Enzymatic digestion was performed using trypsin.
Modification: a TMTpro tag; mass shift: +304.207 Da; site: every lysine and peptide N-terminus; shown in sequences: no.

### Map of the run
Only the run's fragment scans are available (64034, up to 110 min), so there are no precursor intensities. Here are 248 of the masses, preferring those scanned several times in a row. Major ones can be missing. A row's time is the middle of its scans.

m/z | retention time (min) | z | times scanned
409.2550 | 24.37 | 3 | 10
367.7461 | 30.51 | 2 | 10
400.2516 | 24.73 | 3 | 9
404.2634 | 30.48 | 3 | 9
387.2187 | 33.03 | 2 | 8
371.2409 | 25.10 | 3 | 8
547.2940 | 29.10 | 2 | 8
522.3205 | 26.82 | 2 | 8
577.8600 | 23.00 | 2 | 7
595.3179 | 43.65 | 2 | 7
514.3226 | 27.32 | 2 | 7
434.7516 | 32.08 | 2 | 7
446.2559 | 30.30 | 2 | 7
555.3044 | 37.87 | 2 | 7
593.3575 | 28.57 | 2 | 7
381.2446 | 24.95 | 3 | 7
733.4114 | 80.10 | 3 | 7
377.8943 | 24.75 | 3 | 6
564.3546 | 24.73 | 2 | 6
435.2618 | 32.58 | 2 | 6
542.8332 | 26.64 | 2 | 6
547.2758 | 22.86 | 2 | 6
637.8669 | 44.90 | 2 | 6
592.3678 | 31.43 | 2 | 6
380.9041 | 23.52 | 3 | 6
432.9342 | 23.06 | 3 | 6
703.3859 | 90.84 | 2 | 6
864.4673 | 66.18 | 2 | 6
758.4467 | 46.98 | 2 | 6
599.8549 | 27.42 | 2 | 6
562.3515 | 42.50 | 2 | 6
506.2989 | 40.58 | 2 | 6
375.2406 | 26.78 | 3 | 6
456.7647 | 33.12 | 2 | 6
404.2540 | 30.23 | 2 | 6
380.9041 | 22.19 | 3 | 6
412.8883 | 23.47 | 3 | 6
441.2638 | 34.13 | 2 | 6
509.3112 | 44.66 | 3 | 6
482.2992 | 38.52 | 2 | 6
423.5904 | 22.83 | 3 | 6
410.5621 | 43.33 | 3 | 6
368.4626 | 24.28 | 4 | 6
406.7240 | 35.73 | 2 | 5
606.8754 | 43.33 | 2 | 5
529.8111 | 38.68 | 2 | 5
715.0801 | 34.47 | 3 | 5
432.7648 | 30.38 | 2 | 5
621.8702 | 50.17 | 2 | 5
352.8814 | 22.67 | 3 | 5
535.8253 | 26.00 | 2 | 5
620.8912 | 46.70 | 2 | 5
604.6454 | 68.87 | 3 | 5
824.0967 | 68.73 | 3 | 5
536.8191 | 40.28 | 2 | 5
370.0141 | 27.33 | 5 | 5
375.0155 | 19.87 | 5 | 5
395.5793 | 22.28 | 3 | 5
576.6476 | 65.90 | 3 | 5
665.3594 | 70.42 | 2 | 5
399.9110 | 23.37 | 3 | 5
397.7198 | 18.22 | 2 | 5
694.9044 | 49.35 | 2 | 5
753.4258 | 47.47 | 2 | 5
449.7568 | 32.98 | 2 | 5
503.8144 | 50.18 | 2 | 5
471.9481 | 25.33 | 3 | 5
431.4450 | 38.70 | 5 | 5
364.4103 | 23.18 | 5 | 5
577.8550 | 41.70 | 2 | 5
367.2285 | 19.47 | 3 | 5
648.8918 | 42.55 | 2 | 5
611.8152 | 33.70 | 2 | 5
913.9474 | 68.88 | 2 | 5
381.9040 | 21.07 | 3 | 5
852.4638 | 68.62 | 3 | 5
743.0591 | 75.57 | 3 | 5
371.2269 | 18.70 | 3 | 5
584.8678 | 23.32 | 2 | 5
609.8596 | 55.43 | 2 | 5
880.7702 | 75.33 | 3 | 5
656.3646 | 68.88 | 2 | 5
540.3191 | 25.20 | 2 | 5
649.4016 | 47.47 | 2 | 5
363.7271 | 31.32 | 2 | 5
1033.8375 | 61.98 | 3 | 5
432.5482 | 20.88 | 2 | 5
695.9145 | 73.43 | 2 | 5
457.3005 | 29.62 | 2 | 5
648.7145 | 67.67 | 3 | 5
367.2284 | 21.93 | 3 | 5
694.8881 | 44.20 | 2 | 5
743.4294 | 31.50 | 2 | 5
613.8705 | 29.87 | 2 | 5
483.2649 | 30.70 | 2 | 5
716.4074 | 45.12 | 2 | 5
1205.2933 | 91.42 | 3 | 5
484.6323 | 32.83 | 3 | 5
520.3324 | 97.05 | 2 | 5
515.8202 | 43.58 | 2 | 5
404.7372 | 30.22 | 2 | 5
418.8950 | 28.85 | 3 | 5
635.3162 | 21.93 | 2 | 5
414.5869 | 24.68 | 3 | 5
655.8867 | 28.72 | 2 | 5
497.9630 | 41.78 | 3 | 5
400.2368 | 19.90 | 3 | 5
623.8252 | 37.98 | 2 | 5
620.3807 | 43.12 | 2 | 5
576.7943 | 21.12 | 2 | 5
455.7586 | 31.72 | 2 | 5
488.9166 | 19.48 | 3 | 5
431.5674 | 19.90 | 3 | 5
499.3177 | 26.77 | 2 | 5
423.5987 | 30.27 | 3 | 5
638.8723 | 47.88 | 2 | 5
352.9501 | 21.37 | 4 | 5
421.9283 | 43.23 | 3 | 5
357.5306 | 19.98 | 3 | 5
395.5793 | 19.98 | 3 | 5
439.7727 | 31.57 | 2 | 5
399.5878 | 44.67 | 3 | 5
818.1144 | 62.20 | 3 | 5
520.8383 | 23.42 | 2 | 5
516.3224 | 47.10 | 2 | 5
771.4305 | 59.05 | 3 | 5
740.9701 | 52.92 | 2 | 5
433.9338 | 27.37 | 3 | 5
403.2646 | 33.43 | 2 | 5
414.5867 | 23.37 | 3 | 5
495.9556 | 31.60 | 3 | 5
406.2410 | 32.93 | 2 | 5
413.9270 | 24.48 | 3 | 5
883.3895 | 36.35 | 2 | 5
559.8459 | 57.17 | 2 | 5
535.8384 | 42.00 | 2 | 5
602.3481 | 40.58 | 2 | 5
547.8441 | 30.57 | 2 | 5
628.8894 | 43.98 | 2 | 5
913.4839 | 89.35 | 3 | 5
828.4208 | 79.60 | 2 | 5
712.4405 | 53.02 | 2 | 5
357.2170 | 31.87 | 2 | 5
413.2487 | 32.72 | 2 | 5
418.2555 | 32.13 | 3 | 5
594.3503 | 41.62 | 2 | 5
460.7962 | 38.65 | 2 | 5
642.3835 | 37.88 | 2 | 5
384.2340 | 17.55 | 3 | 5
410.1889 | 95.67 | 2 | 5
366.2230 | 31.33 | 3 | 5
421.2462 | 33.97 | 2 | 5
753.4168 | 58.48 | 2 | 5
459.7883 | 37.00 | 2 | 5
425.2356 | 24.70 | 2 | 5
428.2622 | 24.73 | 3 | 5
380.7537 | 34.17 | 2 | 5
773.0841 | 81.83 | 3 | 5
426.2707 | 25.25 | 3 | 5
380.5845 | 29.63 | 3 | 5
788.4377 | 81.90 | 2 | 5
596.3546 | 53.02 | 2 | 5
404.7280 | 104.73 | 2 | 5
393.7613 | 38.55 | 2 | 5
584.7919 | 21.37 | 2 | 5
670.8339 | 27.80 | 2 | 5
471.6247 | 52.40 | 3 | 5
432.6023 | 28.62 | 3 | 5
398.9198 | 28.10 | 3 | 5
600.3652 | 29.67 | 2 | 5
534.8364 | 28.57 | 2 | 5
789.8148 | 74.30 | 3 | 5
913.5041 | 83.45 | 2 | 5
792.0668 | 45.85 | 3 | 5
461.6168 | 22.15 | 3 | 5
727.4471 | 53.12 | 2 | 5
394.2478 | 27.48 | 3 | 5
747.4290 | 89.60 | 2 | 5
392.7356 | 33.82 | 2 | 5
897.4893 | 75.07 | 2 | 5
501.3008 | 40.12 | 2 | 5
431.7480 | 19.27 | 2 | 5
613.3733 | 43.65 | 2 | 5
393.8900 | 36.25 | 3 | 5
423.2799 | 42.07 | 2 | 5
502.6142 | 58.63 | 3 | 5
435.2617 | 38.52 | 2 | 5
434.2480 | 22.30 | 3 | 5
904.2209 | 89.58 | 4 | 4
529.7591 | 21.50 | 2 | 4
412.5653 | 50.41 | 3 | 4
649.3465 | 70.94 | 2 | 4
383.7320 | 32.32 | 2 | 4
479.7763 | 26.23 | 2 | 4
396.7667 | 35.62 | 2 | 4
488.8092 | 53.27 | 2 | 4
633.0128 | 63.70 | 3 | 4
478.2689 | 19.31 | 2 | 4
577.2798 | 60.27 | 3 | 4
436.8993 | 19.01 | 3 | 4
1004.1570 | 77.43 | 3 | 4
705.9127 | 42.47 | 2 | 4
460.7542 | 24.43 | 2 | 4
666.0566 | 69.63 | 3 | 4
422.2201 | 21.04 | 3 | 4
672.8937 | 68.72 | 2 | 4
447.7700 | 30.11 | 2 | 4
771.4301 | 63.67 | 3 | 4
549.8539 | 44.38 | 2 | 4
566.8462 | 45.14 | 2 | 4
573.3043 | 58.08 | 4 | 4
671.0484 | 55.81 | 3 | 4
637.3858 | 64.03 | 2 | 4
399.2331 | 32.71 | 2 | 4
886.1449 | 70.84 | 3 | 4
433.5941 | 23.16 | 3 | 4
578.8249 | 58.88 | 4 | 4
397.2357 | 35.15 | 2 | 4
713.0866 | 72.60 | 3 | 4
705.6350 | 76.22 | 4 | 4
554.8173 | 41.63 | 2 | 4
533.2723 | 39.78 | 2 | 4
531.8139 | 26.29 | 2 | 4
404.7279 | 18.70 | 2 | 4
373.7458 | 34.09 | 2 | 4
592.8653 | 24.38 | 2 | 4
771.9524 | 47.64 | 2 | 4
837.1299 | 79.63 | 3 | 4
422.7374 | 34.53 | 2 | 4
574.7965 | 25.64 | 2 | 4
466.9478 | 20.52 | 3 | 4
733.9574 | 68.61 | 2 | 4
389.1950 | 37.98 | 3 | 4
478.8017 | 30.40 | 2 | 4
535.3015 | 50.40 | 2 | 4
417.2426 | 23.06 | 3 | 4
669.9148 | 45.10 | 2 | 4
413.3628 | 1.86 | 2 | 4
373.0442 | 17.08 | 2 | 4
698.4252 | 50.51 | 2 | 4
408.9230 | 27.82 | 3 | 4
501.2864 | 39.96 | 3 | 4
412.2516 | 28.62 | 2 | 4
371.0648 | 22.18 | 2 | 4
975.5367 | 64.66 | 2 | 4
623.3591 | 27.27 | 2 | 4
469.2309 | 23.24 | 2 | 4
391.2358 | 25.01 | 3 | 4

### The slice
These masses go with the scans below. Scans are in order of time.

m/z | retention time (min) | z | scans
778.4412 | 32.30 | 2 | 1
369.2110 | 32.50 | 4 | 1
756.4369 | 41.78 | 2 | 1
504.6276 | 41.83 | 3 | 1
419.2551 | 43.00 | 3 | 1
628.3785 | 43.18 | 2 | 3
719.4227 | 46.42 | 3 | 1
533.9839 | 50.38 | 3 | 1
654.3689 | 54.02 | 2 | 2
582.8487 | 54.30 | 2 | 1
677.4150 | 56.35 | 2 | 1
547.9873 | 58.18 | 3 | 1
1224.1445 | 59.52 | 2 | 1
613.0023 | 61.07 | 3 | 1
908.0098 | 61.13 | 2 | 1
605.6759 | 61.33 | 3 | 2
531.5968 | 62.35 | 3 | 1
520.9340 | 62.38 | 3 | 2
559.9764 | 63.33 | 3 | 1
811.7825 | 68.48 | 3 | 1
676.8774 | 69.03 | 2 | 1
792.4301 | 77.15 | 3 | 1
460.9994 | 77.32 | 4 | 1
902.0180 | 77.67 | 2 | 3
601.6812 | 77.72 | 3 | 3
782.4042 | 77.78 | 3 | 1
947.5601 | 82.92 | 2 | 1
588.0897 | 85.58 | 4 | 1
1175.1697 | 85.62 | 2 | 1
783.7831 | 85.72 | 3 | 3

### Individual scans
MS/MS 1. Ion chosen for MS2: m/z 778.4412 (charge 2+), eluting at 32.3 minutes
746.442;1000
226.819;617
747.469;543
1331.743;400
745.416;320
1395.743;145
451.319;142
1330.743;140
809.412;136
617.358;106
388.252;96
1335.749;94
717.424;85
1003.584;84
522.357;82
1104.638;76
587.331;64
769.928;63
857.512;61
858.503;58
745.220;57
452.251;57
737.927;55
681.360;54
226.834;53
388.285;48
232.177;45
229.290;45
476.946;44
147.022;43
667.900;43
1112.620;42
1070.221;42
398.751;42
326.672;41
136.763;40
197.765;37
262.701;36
Best hit: M[+15.9949]TQQPQAK
Estimated probability: 0.99
Annotation:
451.319	y1
452.251	b1
522.357	y2
617.358	b3-CH4SO
681.360	b3
745.416	b4-CH4SO
746.442	precursor-CH4SO(2+)
747.469	y4
769.928	precursor-NH3(2+)
809.412	b4
858.503	y5-NH3
1003.584	y6
1104.638	y7

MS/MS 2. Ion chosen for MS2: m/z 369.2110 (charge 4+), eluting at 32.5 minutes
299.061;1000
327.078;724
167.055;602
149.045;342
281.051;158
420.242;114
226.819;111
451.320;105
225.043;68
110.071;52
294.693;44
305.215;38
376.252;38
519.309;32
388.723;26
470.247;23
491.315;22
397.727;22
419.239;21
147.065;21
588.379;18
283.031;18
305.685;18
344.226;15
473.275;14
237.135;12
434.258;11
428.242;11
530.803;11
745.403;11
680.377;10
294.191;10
Best hit: APHPSPLSAHR
Estimated probability: 0.90
Annotation:
110.071	imm H
305.215	cleaved tag
305.685	b3(2+)
376.252	b1
388.723	b5-H2O(2+)
397.727	b5(2+)
470.247	y4
680.377	y6

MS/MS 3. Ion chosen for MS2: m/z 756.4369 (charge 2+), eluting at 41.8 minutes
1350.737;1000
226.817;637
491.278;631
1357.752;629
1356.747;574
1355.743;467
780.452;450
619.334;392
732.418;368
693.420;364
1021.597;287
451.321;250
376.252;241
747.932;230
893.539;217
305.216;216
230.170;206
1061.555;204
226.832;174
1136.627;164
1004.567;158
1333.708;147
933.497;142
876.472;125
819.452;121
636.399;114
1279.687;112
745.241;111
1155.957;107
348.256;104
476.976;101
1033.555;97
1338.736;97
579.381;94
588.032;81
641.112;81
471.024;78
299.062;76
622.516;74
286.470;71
Best hit: ADQLSGGQK
Estimated probability: 0.99
Annotation:
305.216	cleaved tag
348.256	a1
376.252	b1
451.321	y1
491.278	b2
579.381	y2
619.334	b3
636.399	y3
693.420	y4
732.418	b4
747.932	precursor-NH3(2+)
780.452	y5
819.452	b5
876.472	b6
893.539	y6
933.497	b7
1004.567	y7-NH3
1021.597	y7
1033.555	a8
1061.555	b8
1136.627	y8

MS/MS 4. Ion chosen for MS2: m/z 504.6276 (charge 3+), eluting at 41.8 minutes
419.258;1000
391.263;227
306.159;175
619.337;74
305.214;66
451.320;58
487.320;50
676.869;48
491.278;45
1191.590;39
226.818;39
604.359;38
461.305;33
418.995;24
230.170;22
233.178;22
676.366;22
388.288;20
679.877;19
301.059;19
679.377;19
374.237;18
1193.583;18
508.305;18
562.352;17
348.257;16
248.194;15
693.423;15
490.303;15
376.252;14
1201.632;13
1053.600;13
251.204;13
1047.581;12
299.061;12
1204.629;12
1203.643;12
The same neutral mass as scan 3, in a different charge state and at about the same time. Recurring here: scan 3's b1, b2, b3, y1 and y4.
Best hit: ADQLSGGQK
Estimated probability: 0.90
Annotation:
305.214	cleaved tag
348.257	a1
376.252	b1
451.320	y1
491.278	b2
562.352	y2-NH3
619.337	b3
693.423	y4

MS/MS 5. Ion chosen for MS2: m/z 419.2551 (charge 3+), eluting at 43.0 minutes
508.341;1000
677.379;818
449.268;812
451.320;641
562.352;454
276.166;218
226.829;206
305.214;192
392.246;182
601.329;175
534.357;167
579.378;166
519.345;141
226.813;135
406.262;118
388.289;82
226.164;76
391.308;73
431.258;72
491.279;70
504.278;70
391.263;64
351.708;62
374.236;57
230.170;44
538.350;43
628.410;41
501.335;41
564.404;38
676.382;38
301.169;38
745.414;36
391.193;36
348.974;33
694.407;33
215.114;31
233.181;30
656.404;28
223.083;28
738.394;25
Best hit: SGLDAGK
Estimated probability: 0.99
Annotation:
226.164	y1(2+)
305.214	cleaved tag
392.246	b1
431.258	b2-H2O
449.268	b2
451.320	y1
508.341	y2
534.357	a3
562.352	b3
579.378	y3
677.379	b4
694.407	y4
Probable co-eluting peptide: TLHPLDTR, charge 3, m/z 419.58; its peaks: y2 276.166, y3 391.193, y4 504.278, b2 519.345, y5 601.329, b3 656.404, y6 738.394

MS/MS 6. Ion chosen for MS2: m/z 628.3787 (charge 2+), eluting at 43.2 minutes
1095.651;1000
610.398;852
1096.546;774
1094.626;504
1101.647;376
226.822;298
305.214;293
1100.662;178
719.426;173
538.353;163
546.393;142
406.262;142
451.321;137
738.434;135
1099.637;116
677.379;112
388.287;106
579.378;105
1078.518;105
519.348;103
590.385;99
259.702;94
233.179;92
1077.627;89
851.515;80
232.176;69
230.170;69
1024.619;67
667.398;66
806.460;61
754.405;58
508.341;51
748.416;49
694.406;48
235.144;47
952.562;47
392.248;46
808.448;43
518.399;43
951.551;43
The same neutral mass as scan 5, at another charge and at about the same time. Recurring here: that scan's b1, b4, y1, y2, y3 and y4.
Best hit: SGLDAGK
Estimated probability: 0.90
Annotation:
305.214	cleaved tag
392.248	b1
451.321	y1
508.341	y2
579.378	y3
677.379	b4
694.406	y4
748.416	b5

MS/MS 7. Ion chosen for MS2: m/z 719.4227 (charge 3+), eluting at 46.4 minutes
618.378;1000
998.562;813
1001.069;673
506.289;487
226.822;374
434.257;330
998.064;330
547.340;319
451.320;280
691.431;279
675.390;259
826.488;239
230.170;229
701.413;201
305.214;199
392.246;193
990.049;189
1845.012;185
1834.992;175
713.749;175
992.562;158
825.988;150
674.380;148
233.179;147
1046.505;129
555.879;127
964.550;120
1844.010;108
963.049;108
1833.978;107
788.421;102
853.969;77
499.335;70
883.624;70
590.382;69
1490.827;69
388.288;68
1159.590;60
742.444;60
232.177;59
Best hit: SNPANEELNKK
Estimated probability: 0.99
Annotation:
305.214	cleaved tag
392.246	b1
451.320	y1
499.335	y3(2+)
506.289	b2
555.879	y4(2+)
674.380	b4
713.749	precursor-NH3(3+)
788.421	b5
825.988	y9(2+)
826.488	y9(2+) 13C
883.624	y2
1046.505	b7
1159.590	b8

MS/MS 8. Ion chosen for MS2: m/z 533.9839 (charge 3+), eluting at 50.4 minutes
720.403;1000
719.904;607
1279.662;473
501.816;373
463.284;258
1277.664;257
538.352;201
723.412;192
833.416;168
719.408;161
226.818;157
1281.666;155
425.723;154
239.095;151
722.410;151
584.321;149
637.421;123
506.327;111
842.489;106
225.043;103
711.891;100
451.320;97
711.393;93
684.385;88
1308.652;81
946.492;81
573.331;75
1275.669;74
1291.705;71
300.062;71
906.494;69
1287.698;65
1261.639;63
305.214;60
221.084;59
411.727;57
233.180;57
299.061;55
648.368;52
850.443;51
Best hit: ERMEIVSK
Estimated probability: 0.90
Annotation:
305.214	cleaved tag
425.723	b4(2+)
451.320	y1
538.352	y2
573.331	b2-NH3
637.421	y3
833.416	b4-NH3
850.443	b4
946.492	b5-NH3

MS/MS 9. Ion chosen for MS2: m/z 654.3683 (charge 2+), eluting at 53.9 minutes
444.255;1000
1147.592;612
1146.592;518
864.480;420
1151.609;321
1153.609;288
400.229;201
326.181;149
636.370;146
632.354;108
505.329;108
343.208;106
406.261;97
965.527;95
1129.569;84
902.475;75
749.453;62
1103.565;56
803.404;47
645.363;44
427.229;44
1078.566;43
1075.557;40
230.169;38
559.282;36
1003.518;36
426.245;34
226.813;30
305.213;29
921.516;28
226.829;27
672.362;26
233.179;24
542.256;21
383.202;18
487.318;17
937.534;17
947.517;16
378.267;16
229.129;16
Best hit: TVMLDTPAR
Estimated probability: 0.99
Annotation:
229.129	y2-NH3
305.213	cleaved tag
326.181	y3-NH3
343.208	y3
378.267	a1
406.261	b1
426.245	y4-H2O
427.229	y4-NH3
444.255	y4
487.318	b2-H2O
505.329	b2
542.256	y5-NH3
559.282	y5
636.370	b3
645.363	precursor-H2O(2+)
672.362	y6
749.453	b4
803.404	y7
864.480	b5
902.475	y8
937.534	a6
947.517	b6-H2O
965.527	b6

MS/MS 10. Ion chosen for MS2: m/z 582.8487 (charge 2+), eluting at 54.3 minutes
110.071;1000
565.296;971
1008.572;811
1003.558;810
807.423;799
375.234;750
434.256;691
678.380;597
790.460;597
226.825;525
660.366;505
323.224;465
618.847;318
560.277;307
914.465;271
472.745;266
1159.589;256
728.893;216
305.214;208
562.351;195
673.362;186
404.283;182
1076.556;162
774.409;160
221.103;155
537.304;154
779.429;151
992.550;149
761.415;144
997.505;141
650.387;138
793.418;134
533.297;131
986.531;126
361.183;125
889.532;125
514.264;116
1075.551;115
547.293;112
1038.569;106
Best hit: VSALDVTR
Estimated probability: 0.90
Annotation:
305.214	cleaved tag
375.234	y3
404.283	b1
562.351	b3
761.415	y7
790.460	b5
889.532	b6

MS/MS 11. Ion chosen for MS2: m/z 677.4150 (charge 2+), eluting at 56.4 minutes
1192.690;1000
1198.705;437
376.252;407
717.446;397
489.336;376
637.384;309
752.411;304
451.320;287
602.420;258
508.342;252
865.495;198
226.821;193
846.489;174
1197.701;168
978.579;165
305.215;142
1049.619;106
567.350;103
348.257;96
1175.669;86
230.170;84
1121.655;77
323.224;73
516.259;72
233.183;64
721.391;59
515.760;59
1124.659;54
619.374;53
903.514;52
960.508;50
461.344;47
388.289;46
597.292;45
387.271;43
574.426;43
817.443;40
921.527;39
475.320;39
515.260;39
Best hit: ALIDEGK
Estimated probability: 0.99
Annotation:
305.215	cleaved tag
348.257	a1
376.252	b1
451.320	y1
461.344	a2
489.336	b2
508.342	y2
574.426	a3
602.420	b3
619.374	y3-H2O
637.384	y3
717.446	b4
752.411	y4
846.489	b5
865.495	y5
903.514	b6
978.579	y6

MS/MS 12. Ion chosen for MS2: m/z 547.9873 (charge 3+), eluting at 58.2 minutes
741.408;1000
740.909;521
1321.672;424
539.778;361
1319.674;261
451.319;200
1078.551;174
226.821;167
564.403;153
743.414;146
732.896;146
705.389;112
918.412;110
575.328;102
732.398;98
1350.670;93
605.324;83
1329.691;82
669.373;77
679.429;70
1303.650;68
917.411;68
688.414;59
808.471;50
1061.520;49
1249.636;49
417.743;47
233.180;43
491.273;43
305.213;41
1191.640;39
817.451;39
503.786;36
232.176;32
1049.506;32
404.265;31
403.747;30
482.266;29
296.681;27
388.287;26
Best hit: MRIEEDLK
Estimated probability: 0.99
Annotation:
296.681	b2(2+)
305.213	cleaved tag
417.743	b4(2+)
451.319	y1
482.266	b5(2+)
539.778	b6(2+)
564.403	y2
575.328	b2-NH3
679.429	y3
688.414	b3-NH3
808.471	y4
817.451	b4-NH3
1061.520	b6-NH3
1078.551	b6
1191.640	b7

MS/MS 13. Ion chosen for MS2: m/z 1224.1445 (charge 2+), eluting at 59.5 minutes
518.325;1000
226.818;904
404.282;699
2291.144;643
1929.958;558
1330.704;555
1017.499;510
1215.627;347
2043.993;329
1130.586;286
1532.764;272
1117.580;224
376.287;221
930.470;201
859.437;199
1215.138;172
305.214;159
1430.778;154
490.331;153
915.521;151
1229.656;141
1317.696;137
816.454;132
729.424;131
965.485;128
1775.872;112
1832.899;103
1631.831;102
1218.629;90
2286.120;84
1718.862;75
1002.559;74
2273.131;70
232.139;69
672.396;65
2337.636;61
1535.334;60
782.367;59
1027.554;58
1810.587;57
Best hit: VNPGGSVSDTVISAGGGQSLQGR
Estimated probability: 0.99
Annotation:
232.139	y2
305.214	cleaved tag
376.287	a1
404.282	b1
490.331	a2
518.325	b2
672.396	b4
729.424	b5
816.454	b6
859.437	y9
915.521	b7
930.470	y10
965.485	y21(2+)
1002.559	b8
1017.499	y11
1117.580	b9
1130.586	y12
1215.138	precursor-H2O(2+)
1215.627	precursor-NH3(2+)
1218.629	b10
1229.656	y13
1317.696	b11
1330.704	y14
1430.778	b12
1532.764	y16
1631.831	y17
1718.862	y18
1775.872	y19
1832.899	y20
1929.958	y21
2043.993	y22
2273.131	b22

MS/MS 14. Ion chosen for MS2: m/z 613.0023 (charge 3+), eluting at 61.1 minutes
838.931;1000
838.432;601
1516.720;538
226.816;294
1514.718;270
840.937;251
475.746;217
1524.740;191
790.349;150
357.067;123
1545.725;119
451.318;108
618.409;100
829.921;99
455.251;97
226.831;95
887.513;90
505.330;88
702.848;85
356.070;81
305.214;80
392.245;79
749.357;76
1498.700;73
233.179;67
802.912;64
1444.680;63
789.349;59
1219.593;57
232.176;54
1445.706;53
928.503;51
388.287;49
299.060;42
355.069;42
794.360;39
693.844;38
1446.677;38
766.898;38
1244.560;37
Best hit: SLIGPDGEQYK, carrying a sodium ion in place of a proton (+21.982 Da) at an undetermined site
Estimated probability: 0.40
Annotation:
305.214	cleaved tag
392.245	b1
451.318	y1
475.746	y5(2+)
505.330	b2
618.409	b3
887.513	b6
1219.593	y8

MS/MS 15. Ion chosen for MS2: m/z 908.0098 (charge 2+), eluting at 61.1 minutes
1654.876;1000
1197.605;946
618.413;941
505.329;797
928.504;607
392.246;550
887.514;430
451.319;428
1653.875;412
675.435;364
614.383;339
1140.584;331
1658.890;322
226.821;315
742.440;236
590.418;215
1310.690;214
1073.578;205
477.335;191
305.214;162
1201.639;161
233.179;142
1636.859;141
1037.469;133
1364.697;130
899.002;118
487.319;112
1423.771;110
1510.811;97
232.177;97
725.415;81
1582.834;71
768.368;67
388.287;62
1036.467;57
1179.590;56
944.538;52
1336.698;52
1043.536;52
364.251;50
Best hit: SLIGPDGEQYK
Estimated probability: 0.99
Annotation:
305.214	cleaved tag
364.251	a1
392.246	b1
451.319	y1
477.335	a2
487.319	b2-H2O
505.329	b2
590.418	a3
614.383	y2
618.413	b3
675.435	b4
725.415	y3-NH3
742.440	y3
887.514	b6
899.002	precursor-H2O(2+)
928.504	y5
944.538	b7
1043.536	y6
1073.578	b8
1140.584	y7
1179.590	y8-H2O
1197.605	y8
1201.639	b9
1310.690	y9
1336.698	a10
1364.697	b10
1423.771	y10

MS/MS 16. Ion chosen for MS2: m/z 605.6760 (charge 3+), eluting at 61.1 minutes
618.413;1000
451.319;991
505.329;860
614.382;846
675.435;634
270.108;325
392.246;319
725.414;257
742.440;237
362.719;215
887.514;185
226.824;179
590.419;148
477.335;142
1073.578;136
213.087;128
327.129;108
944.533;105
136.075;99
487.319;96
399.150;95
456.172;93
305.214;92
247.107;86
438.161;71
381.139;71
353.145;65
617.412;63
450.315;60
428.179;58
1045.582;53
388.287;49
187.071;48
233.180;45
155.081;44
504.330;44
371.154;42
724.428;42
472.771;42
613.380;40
The same neutral mass as scan 15, in a different charge state and at about the same time. Shared peaks include scan 15's b3, b4, b6, b7, b8, y1, y2 and y3.
Best hit: SLIGPDGEQYK
Estimated probability: 0.99
Annotation:
136.075	imm Y
155.081	internal-GP
187.071	internal-GE
213.087	internal-PD
270.108	internal-GPD
305.214	cleaved tag
327.129	internal-GPDG
392.246	b1
399.150	internal-PDGE
451.319	y1
477.335	a2
487.319	b2-H2O
505.329	b2
590.419	a3
614.382	y2
618.413	b3
675.435	b4
724.428	y3-H2O
725.414	y3-NH3
742.440	y3
887.514	b6
944.533	b7
1045.582	a8
1073.578	b8

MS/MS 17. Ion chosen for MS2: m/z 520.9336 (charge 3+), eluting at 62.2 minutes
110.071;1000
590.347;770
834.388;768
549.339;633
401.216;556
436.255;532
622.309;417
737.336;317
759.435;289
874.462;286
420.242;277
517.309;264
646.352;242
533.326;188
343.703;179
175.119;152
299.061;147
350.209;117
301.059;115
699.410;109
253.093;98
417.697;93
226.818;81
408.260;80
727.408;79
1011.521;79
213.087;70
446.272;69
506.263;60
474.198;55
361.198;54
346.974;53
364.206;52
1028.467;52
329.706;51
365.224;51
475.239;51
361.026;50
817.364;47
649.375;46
Best hit: DLGHPDFNWR
Estimated probability: 0.99
Annotation:
110.071	imm H
175.119	y1
213.087	internal-PD
361.198	y2
364.206	b4(2+)
417.697	y6(2+)
420.242	b1
474.198	internal-PDFN
475.239	y3
533.326	b2
590.347	b3
622.309	y4
699.410	a4
727.408	b4
737.336	y5
817.364	y6-NH3
834.388	y6
1028.467	y8
Probable co-eluting peptide: MIHDLEATGIR, charge 3, m/z 520.62; its peaks: y4 446.272, y5 517.309, b2 549.339, y6 646.352, y7 759.435, y8 874.462, y9 1011.521

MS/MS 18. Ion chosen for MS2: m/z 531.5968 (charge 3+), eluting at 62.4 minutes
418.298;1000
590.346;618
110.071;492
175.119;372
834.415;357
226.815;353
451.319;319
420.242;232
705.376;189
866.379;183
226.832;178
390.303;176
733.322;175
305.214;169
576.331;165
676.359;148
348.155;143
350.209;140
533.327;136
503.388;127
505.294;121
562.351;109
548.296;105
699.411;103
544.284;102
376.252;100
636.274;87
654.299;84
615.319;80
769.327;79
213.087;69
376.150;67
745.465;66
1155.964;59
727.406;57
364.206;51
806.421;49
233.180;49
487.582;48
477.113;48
Relative to scan 17, this peptide measures about 31.99 Da heavier. Recurring here: that scan's b1, b2, b3, b4, b4(2+) and y1. Moved by the same mass: that scan's y4 to 654.299, y5 to 769.327, y6 to 866.379.
Best hit: DLGHPDFNW[+31.9898]R
Estimated probability: 0.85
Annotation:
110.071	imm H
175.119	y1
305.214	cleaved tag
364.206	b4(2+)
420.242	b1
533.327	b2
562.351	a3
590.346	b3
654.299	y4
699.411	a4
727.406	b4
769.327	y5
866.379	y6

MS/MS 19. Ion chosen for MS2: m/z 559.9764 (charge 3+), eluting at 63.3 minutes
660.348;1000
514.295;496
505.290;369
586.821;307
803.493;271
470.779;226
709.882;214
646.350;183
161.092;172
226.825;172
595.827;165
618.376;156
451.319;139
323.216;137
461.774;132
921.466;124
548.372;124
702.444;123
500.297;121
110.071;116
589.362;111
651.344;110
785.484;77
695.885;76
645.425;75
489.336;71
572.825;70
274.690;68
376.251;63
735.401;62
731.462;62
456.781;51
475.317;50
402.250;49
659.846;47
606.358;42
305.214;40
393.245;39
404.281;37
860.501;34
Best hit: AVNITHSYEVVAA
Estimated probability: 0.99
Annotation:
110.071	imm H
161.092	y2
305.214	cleaved tag
376.251	b1
461.774	b6-H2O(2+)
470.779	b6(2+)
475.317	b2
505.290	b7-H2O(2+)
514.295	b7(2+)
586.821	b8-H2O(2+)
589.362	b3
595.827	b8(2+)
660.348	b9(2+)
702.444	b4
709.882	b10(2+)
785.484	b5-H2O
803.493	b5
Probable co-eluting peptide: VMAEEGLPPK, charge 3, m/z 560.33; its peaks: y1 451.319, y2 548.372, b3 606.358, y3 645.425, b4 735.401, b6 921.466

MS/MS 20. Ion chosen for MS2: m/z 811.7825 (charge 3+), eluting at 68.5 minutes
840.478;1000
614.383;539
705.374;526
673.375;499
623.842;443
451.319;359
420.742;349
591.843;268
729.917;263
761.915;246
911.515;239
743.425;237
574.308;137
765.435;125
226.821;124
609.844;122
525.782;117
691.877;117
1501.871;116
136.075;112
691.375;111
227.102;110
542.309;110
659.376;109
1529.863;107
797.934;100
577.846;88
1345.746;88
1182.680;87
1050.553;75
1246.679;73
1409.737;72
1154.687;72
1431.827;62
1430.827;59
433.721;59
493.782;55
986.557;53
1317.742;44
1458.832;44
Best hit: M[+15.9949]REEIAPVYLAPEYK
Estimated probability: 0.99
Annotation:
136.075	imm Y
227.102	internal-PE
420.742	y4(2+)
433.721	b4(2+)
451.319	y1
525.782	b6(2+)
574.308	b7(2+)
614.383	y2
623.842	b8(2+)
705.374	b9(2+)
743.425	y3
761.915	b10(2+)
840.478	y4
911.515	y5
986.557	b6-CH4SO
1050.553	b6
1182.680	b8-CH4SO
1246.679	b8
1345.746	b9-CH4SO
1409.737	b9
1458.832	b10-CH4SO
1529.863	b11-CH4SO

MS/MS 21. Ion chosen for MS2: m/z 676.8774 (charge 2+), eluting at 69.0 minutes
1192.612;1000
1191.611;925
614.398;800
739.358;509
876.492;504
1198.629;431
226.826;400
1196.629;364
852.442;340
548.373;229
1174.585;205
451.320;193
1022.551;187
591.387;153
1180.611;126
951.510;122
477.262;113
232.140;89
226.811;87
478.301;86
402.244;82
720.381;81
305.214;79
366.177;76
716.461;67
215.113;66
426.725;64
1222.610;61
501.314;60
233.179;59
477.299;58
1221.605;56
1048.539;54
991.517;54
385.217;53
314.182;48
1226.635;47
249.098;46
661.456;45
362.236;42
Best hit: GDFDLVAVGR
Estimated probability: 0.99
Annotation:
215.113	y2-NH3
232.140	y2
305.214	cleaved tag
314.182	y3-NH3
362.236	b1
385.217	y4-NH3
402.244	y4
477.262	b2
501.314	y5
614.398	y6
739.358	b4
852.442	b5
876.492	y8
951.510	b6
991.517	y9
1022.551	b7

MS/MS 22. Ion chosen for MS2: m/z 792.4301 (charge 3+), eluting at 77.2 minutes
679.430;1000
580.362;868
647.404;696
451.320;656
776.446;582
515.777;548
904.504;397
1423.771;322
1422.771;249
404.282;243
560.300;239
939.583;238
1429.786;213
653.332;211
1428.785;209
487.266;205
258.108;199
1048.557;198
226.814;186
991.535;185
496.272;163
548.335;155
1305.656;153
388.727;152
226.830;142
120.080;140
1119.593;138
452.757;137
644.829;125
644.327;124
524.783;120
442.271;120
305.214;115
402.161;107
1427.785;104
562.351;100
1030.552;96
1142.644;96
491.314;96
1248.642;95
Best hit: VSGVEQSGAEGMFIVEK
Estimated probability: 0.99
Annotation:
120.080	imm F
258.108	internal-EQ
305.214	cleaved tag
402.161	internal-EQSG
404.282	b1
451.320	y1
491.314	b2
548.335	b3
562.351	y2-H2O
580.362	y2
647.404	b4
679.430	y3
776.446	b5
904.504	b6
939.583	y5
991.535	b7
1030.552	b8-H2O
1048.557	b8
1119.593	b9
1248.642	b10
1305.656	b11

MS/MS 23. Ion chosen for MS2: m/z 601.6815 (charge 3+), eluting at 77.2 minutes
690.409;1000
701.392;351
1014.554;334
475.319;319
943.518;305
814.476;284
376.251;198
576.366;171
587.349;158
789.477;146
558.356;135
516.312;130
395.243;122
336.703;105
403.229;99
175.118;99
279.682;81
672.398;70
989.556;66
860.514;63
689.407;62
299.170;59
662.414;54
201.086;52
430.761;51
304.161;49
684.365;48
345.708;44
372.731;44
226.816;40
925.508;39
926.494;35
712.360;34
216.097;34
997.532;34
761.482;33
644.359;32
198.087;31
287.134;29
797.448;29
Best hit: AVTNVAELNALVER
Estimated probability: 0.99
Annotation:
175.118	y1
198.087	internal-TN-H2O
201.086	internal-AE
216.097	internal-TN
287.134	y2-NH3
299.170	internal-LNA
304.161	y2
376.251	b1
403.229	y3
475.319	b2
516.312	y4
558.356	b3-H2O
576.366	b3
587.349	y5
662.414	a4
672.398	b4-H2O
684.365	y6-NH3
690.409	b4
701.392	y6
761.482	a5
789.477	b5
797.448	y7-NH3
814.476	y7
860.514	b6
925.508	y8-H2O
926.494	y8-NH3
943.518	y8
989.556	b7
997.532	y9-NH3
1014.554	y9

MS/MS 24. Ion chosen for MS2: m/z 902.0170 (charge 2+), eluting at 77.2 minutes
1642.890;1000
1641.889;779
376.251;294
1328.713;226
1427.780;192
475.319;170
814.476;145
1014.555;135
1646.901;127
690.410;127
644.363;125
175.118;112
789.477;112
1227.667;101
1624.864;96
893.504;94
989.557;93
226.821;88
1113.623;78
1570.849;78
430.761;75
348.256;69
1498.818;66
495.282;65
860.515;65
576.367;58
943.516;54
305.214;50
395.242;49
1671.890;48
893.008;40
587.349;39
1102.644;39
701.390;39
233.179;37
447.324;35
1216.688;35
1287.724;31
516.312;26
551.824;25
Same neutral mass as scan 23, in a different charge state and at about the same time. The peaks in common include that scan's b7, y1, y4, y5, y6, y7, y8 and y9.
Best hit: AVTNVAELNALVER
Estimated probability: 0.99
Annotation:
175.118	y1
305.214	cleaved tag
348.256	a1
376.251	b1
447.324	a2
475.319	b2
516.312	y4
576.367	b3
587.349	y5
690.410	b4
701.390	y6
789.477	b5
814.476	y7
860.515	b6
893.008	precursor-H2O(2+)
893.504	precursor-NH3(2+)
943.516	y8
989.557	b7
1014.555	y9
1102.644	b8
1113.623	y10
1216.688	b9
1227.667	y11
1287.724	b10
1328.713	y12
1427.780	y13

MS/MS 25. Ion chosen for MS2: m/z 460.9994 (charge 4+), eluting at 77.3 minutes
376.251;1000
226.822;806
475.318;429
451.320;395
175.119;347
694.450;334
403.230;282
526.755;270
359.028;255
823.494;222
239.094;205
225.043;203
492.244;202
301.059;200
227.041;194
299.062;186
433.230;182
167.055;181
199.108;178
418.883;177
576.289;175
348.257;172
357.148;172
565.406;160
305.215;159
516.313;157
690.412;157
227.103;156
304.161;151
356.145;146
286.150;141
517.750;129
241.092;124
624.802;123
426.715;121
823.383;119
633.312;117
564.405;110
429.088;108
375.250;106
Relative to scan 23, this peptide measures about 37.95 Da heavier. Recurring here: that scan's b1, b2, b4, y1, y2, y3 and y4.
Best hit: AVTNVAELNALVER plus a calcium ion in place of two protons (+37.947 Da), site not determined
Estimated probability: 0.90
Annotation:
175.119	y1
286.150	y2-H2O
304.161	y2
305.215	cleaved tag
348.257	a1
376.251	b1
403.230	y3
475.318	b2
516.313	y4
517.750	y9-H2O(2+)
526.755	y9(2+)
576.289	y10(2+)
624.802	y11-NH3(2+)
633.312	y11(2+)
690.412	b4

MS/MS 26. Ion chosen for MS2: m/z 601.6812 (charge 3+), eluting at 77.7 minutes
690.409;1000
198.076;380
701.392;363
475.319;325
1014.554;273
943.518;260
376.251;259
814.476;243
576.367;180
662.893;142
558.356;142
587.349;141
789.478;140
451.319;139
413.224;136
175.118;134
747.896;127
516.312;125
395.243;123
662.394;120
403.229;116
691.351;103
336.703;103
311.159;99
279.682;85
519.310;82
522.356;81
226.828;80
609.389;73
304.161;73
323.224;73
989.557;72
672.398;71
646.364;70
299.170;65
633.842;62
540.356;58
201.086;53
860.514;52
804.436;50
The same precursor as scan 23. The peaks in common include that scan's y2, y3, y4, y5, y6, y7, y8 and y9.
Best hit: AVTNVAELNALVER
Estimated probability: 0.99
Annotation:
175.118	y1
201.086	internal-AE
299.170	internal-LNA
304.161	y2
376.251	b1
403.229	y3
475.319	b2
516.312	y4
558.356	b3-H2O
576.367	b3
587.349	y5
672.398	b4-H2O
690.409	b4
701.392	y6
789.478	b5
814.476	y7
860.514	b6
943.518	y8
989.557	b7
1014.554	y9

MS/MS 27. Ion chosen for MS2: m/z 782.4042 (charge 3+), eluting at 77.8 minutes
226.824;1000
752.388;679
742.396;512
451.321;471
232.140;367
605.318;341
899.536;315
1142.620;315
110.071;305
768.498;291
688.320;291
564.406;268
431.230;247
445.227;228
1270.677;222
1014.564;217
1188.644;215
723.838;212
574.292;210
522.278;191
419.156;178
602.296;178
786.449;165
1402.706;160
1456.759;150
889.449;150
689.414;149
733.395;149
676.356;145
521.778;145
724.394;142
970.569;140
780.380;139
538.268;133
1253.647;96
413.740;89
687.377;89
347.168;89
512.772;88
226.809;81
Best hit: GENFHWQGDALVIGIGN[+0.9840]GR
Estimated probability: 0.99
Annotation:
110.071	imm H
232.140	y2
347.168	y3
445.227	b5(2+)
538.268	b6(2+)
574.292	y6
602.296	b7(2+)
605.318	b3
687.377	y7
688.320	b9(2+)
723.838	b10(2+)
724.394	a4
752.388	b4
780.380	b11(2+)
786.449	y8
889.449	b5
899.536	y9
970.569	y10
1142.620	y12
1253.647	y13-NH3
1270.677	y13
1456.759	y14

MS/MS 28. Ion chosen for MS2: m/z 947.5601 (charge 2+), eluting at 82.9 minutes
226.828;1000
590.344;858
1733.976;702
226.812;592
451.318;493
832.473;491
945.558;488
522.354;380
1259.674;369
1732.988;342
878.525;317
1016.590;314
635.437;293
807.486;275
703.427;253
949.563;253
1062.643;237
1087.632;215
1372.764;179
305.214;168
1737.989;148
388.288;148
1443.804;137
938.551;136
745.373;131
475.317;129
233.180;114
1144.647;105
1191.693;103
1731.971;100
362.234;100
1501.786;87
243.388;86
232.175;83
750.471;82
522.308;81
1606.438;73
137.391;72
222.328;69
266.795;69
Best hit: GLDIELAAGDLAK
Estimated probability: 0.99
Annotation:
305.214	cleaved tag
362.234	b1
451.318	y1
475.317	b2
522.354	y2
590.344	b3
635.437	y3
703.427	b4
750.471	y4
807.486	y5
832.473	b5
878.525	y6
938.551	precursor-H2O(2+)
945.558	b6
949.563	y7
1016.590	b7
1062.643	y8
1087.632	b8
1144.647	b9
1191.693	y9
1259.674	b10
1372.764	b11
1443.804	b12

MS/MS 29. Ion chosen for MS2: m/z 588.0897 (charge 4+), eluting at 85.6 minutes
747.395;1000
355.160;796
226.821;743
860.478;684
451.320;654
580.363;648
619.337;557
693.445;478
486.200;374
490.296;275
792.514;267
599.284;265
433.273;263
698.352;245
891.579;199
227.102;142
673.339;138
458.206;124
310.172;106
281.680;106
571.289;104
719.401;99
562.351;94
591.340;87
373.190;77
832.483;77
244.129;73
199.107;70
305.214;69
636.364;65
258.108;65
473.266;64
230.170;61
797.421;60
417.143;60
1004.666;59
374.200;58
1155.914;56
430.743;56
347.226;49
Best hit: QGEQIPEQMIVVLEK
Estimated probability: 0.99
Annotation:
199.107	internal-PE-CO
227.102	internal-PE
258.108	internal-EQ
281.680	y2-H2O(2+)
305.214	cleaved tag
347.226	y3(2+)
355.160	internal-PEQ
373.190	internal-QMI
433.273	b1
451.320	y1
473.266	b2-NH3
486.200	internal-PEQM
490.296	b2
562.351	y2-H2O
580.363	y2
591.340	a3
599.284	internal-PEQMI
619.337	b3
693.445	y3
698.352	internal-PEQMIV
719.401	a4
747.395	b4
792.514	y4
832.483	a5
860.478	b5
891.579	y5
1004.666	y6

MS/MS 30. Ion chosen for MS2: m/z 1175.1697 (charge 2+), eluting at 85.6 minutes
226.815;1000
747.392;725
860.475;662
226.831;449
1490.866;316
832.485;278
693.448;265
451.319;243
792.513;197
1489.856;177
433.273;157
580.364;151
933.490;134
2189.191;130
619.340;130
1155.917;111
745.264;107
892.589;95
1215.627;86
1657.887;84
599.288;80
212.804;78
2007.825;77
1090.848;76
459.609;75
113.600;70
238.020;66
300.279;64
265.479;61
Same neutral mass as scan 29, at another charge and at about the same time. Shared peaks include scan 29's b1, b3, b4, b5, y1, y2, y3 and y4.
Best hit: QGEQIPEQMIVVLEK
Estimated probability: 0.99
Annotation:
433.273	b1
451.319	y1
580.364	y2
599.288	internal-PEQMI
619.340	b3
693.448	y3
747.392	b4
792.513	y4
832.485	a5
860.475	b5
1489.856	y10
1490.866	y10 13C

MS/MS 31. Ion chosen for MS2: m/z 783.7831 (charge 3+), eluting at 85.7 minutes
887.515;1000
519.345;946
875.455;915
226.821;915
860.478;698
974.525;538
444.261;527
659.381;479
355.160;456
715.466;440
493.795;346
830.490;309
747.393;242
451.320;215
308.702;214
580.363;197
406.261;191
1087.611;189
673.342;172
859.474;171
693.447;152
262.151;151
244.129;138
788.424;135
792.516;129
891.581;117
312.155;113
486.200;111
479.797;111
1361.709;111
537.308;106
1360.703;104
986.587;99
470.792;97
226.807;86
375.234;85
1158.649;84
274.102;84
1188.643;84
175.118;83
Same neutral mass as scan 29, at another charge and at about the same time. The peaks in common include scan 29's b4, b5, y1, y2, y3, y4 and y5.
Best hit: QGEQIPEQMIVVLEK
Estimated probability: 0.99
Annotation:
451.320	y1
580.363	y2
693.447	y3
747.393	b4
792.516	y4
860.478	b5
891.581	y5

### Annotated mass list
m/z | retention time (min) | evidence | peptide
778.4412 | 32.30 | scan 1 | M[+15.9949]TQQPQAK
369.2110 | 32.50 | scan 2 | APHPSPLSAHR
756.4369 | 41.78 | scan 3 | ADQLSGGQK
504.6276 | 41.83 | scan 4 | ADQLSGGQK
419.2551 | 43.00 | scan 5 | SGLDAGK
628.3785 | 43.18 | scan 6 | SGLDAGK
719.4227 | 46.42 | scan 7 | SNPANEELNKK
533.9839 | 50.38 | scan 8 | ERMEIVSK
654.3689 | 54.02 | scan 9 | TVMLDTPAR
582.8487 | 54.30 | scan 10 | VSALDVTR
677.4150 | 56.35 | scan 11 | ALIDEGK
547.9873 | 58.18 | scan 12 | MRIEEDLK
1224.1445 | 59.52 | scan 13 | VNPGGSVSDTVISAGGGQSLQGR
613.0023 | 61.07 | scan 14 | SLIGPDGEQYK, carrying a sodium ion in place of a proton (+21.982 Da) at an undetermined site (only a guess)
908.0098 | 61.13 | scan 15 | SLIGPDGEQYK
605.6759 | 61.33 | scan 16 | SLIGPDGEQYK
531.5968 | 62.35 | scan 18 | DLGHPDFNW[+31.9898]R
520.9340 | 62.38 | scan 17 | DLGHPDFNWR
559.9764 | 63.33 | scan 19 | AVNITHSYEVVAA
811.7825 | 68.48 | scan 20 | M[+15.9949]REEIAPVYLAPEYK
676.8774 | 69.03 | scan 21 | GDFDLVAVGR
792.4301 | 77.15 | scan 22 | VSGVEQSGAEGMFIVEK
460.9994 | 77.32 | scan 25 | AVTNVAELNALVER + a calcium ion in place of two protons (+37.947 Da) (site open)
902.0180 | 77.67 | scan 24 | AVTNVAELNALVER
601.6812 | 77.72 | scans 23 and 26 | AVTNVAELNALVER
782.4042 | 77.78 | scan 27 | GENFHWQGDALVIGIGN[+0.9840]GR
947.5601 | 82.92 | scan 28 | GLDIELAAGDLAK
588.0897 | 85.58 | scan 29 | QGEQIPEQMIVVLEK
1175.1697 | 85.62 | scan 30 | QGEQIPEQMIVVLEK
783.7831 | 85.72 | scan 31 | QGEQIPEQMIVVLEK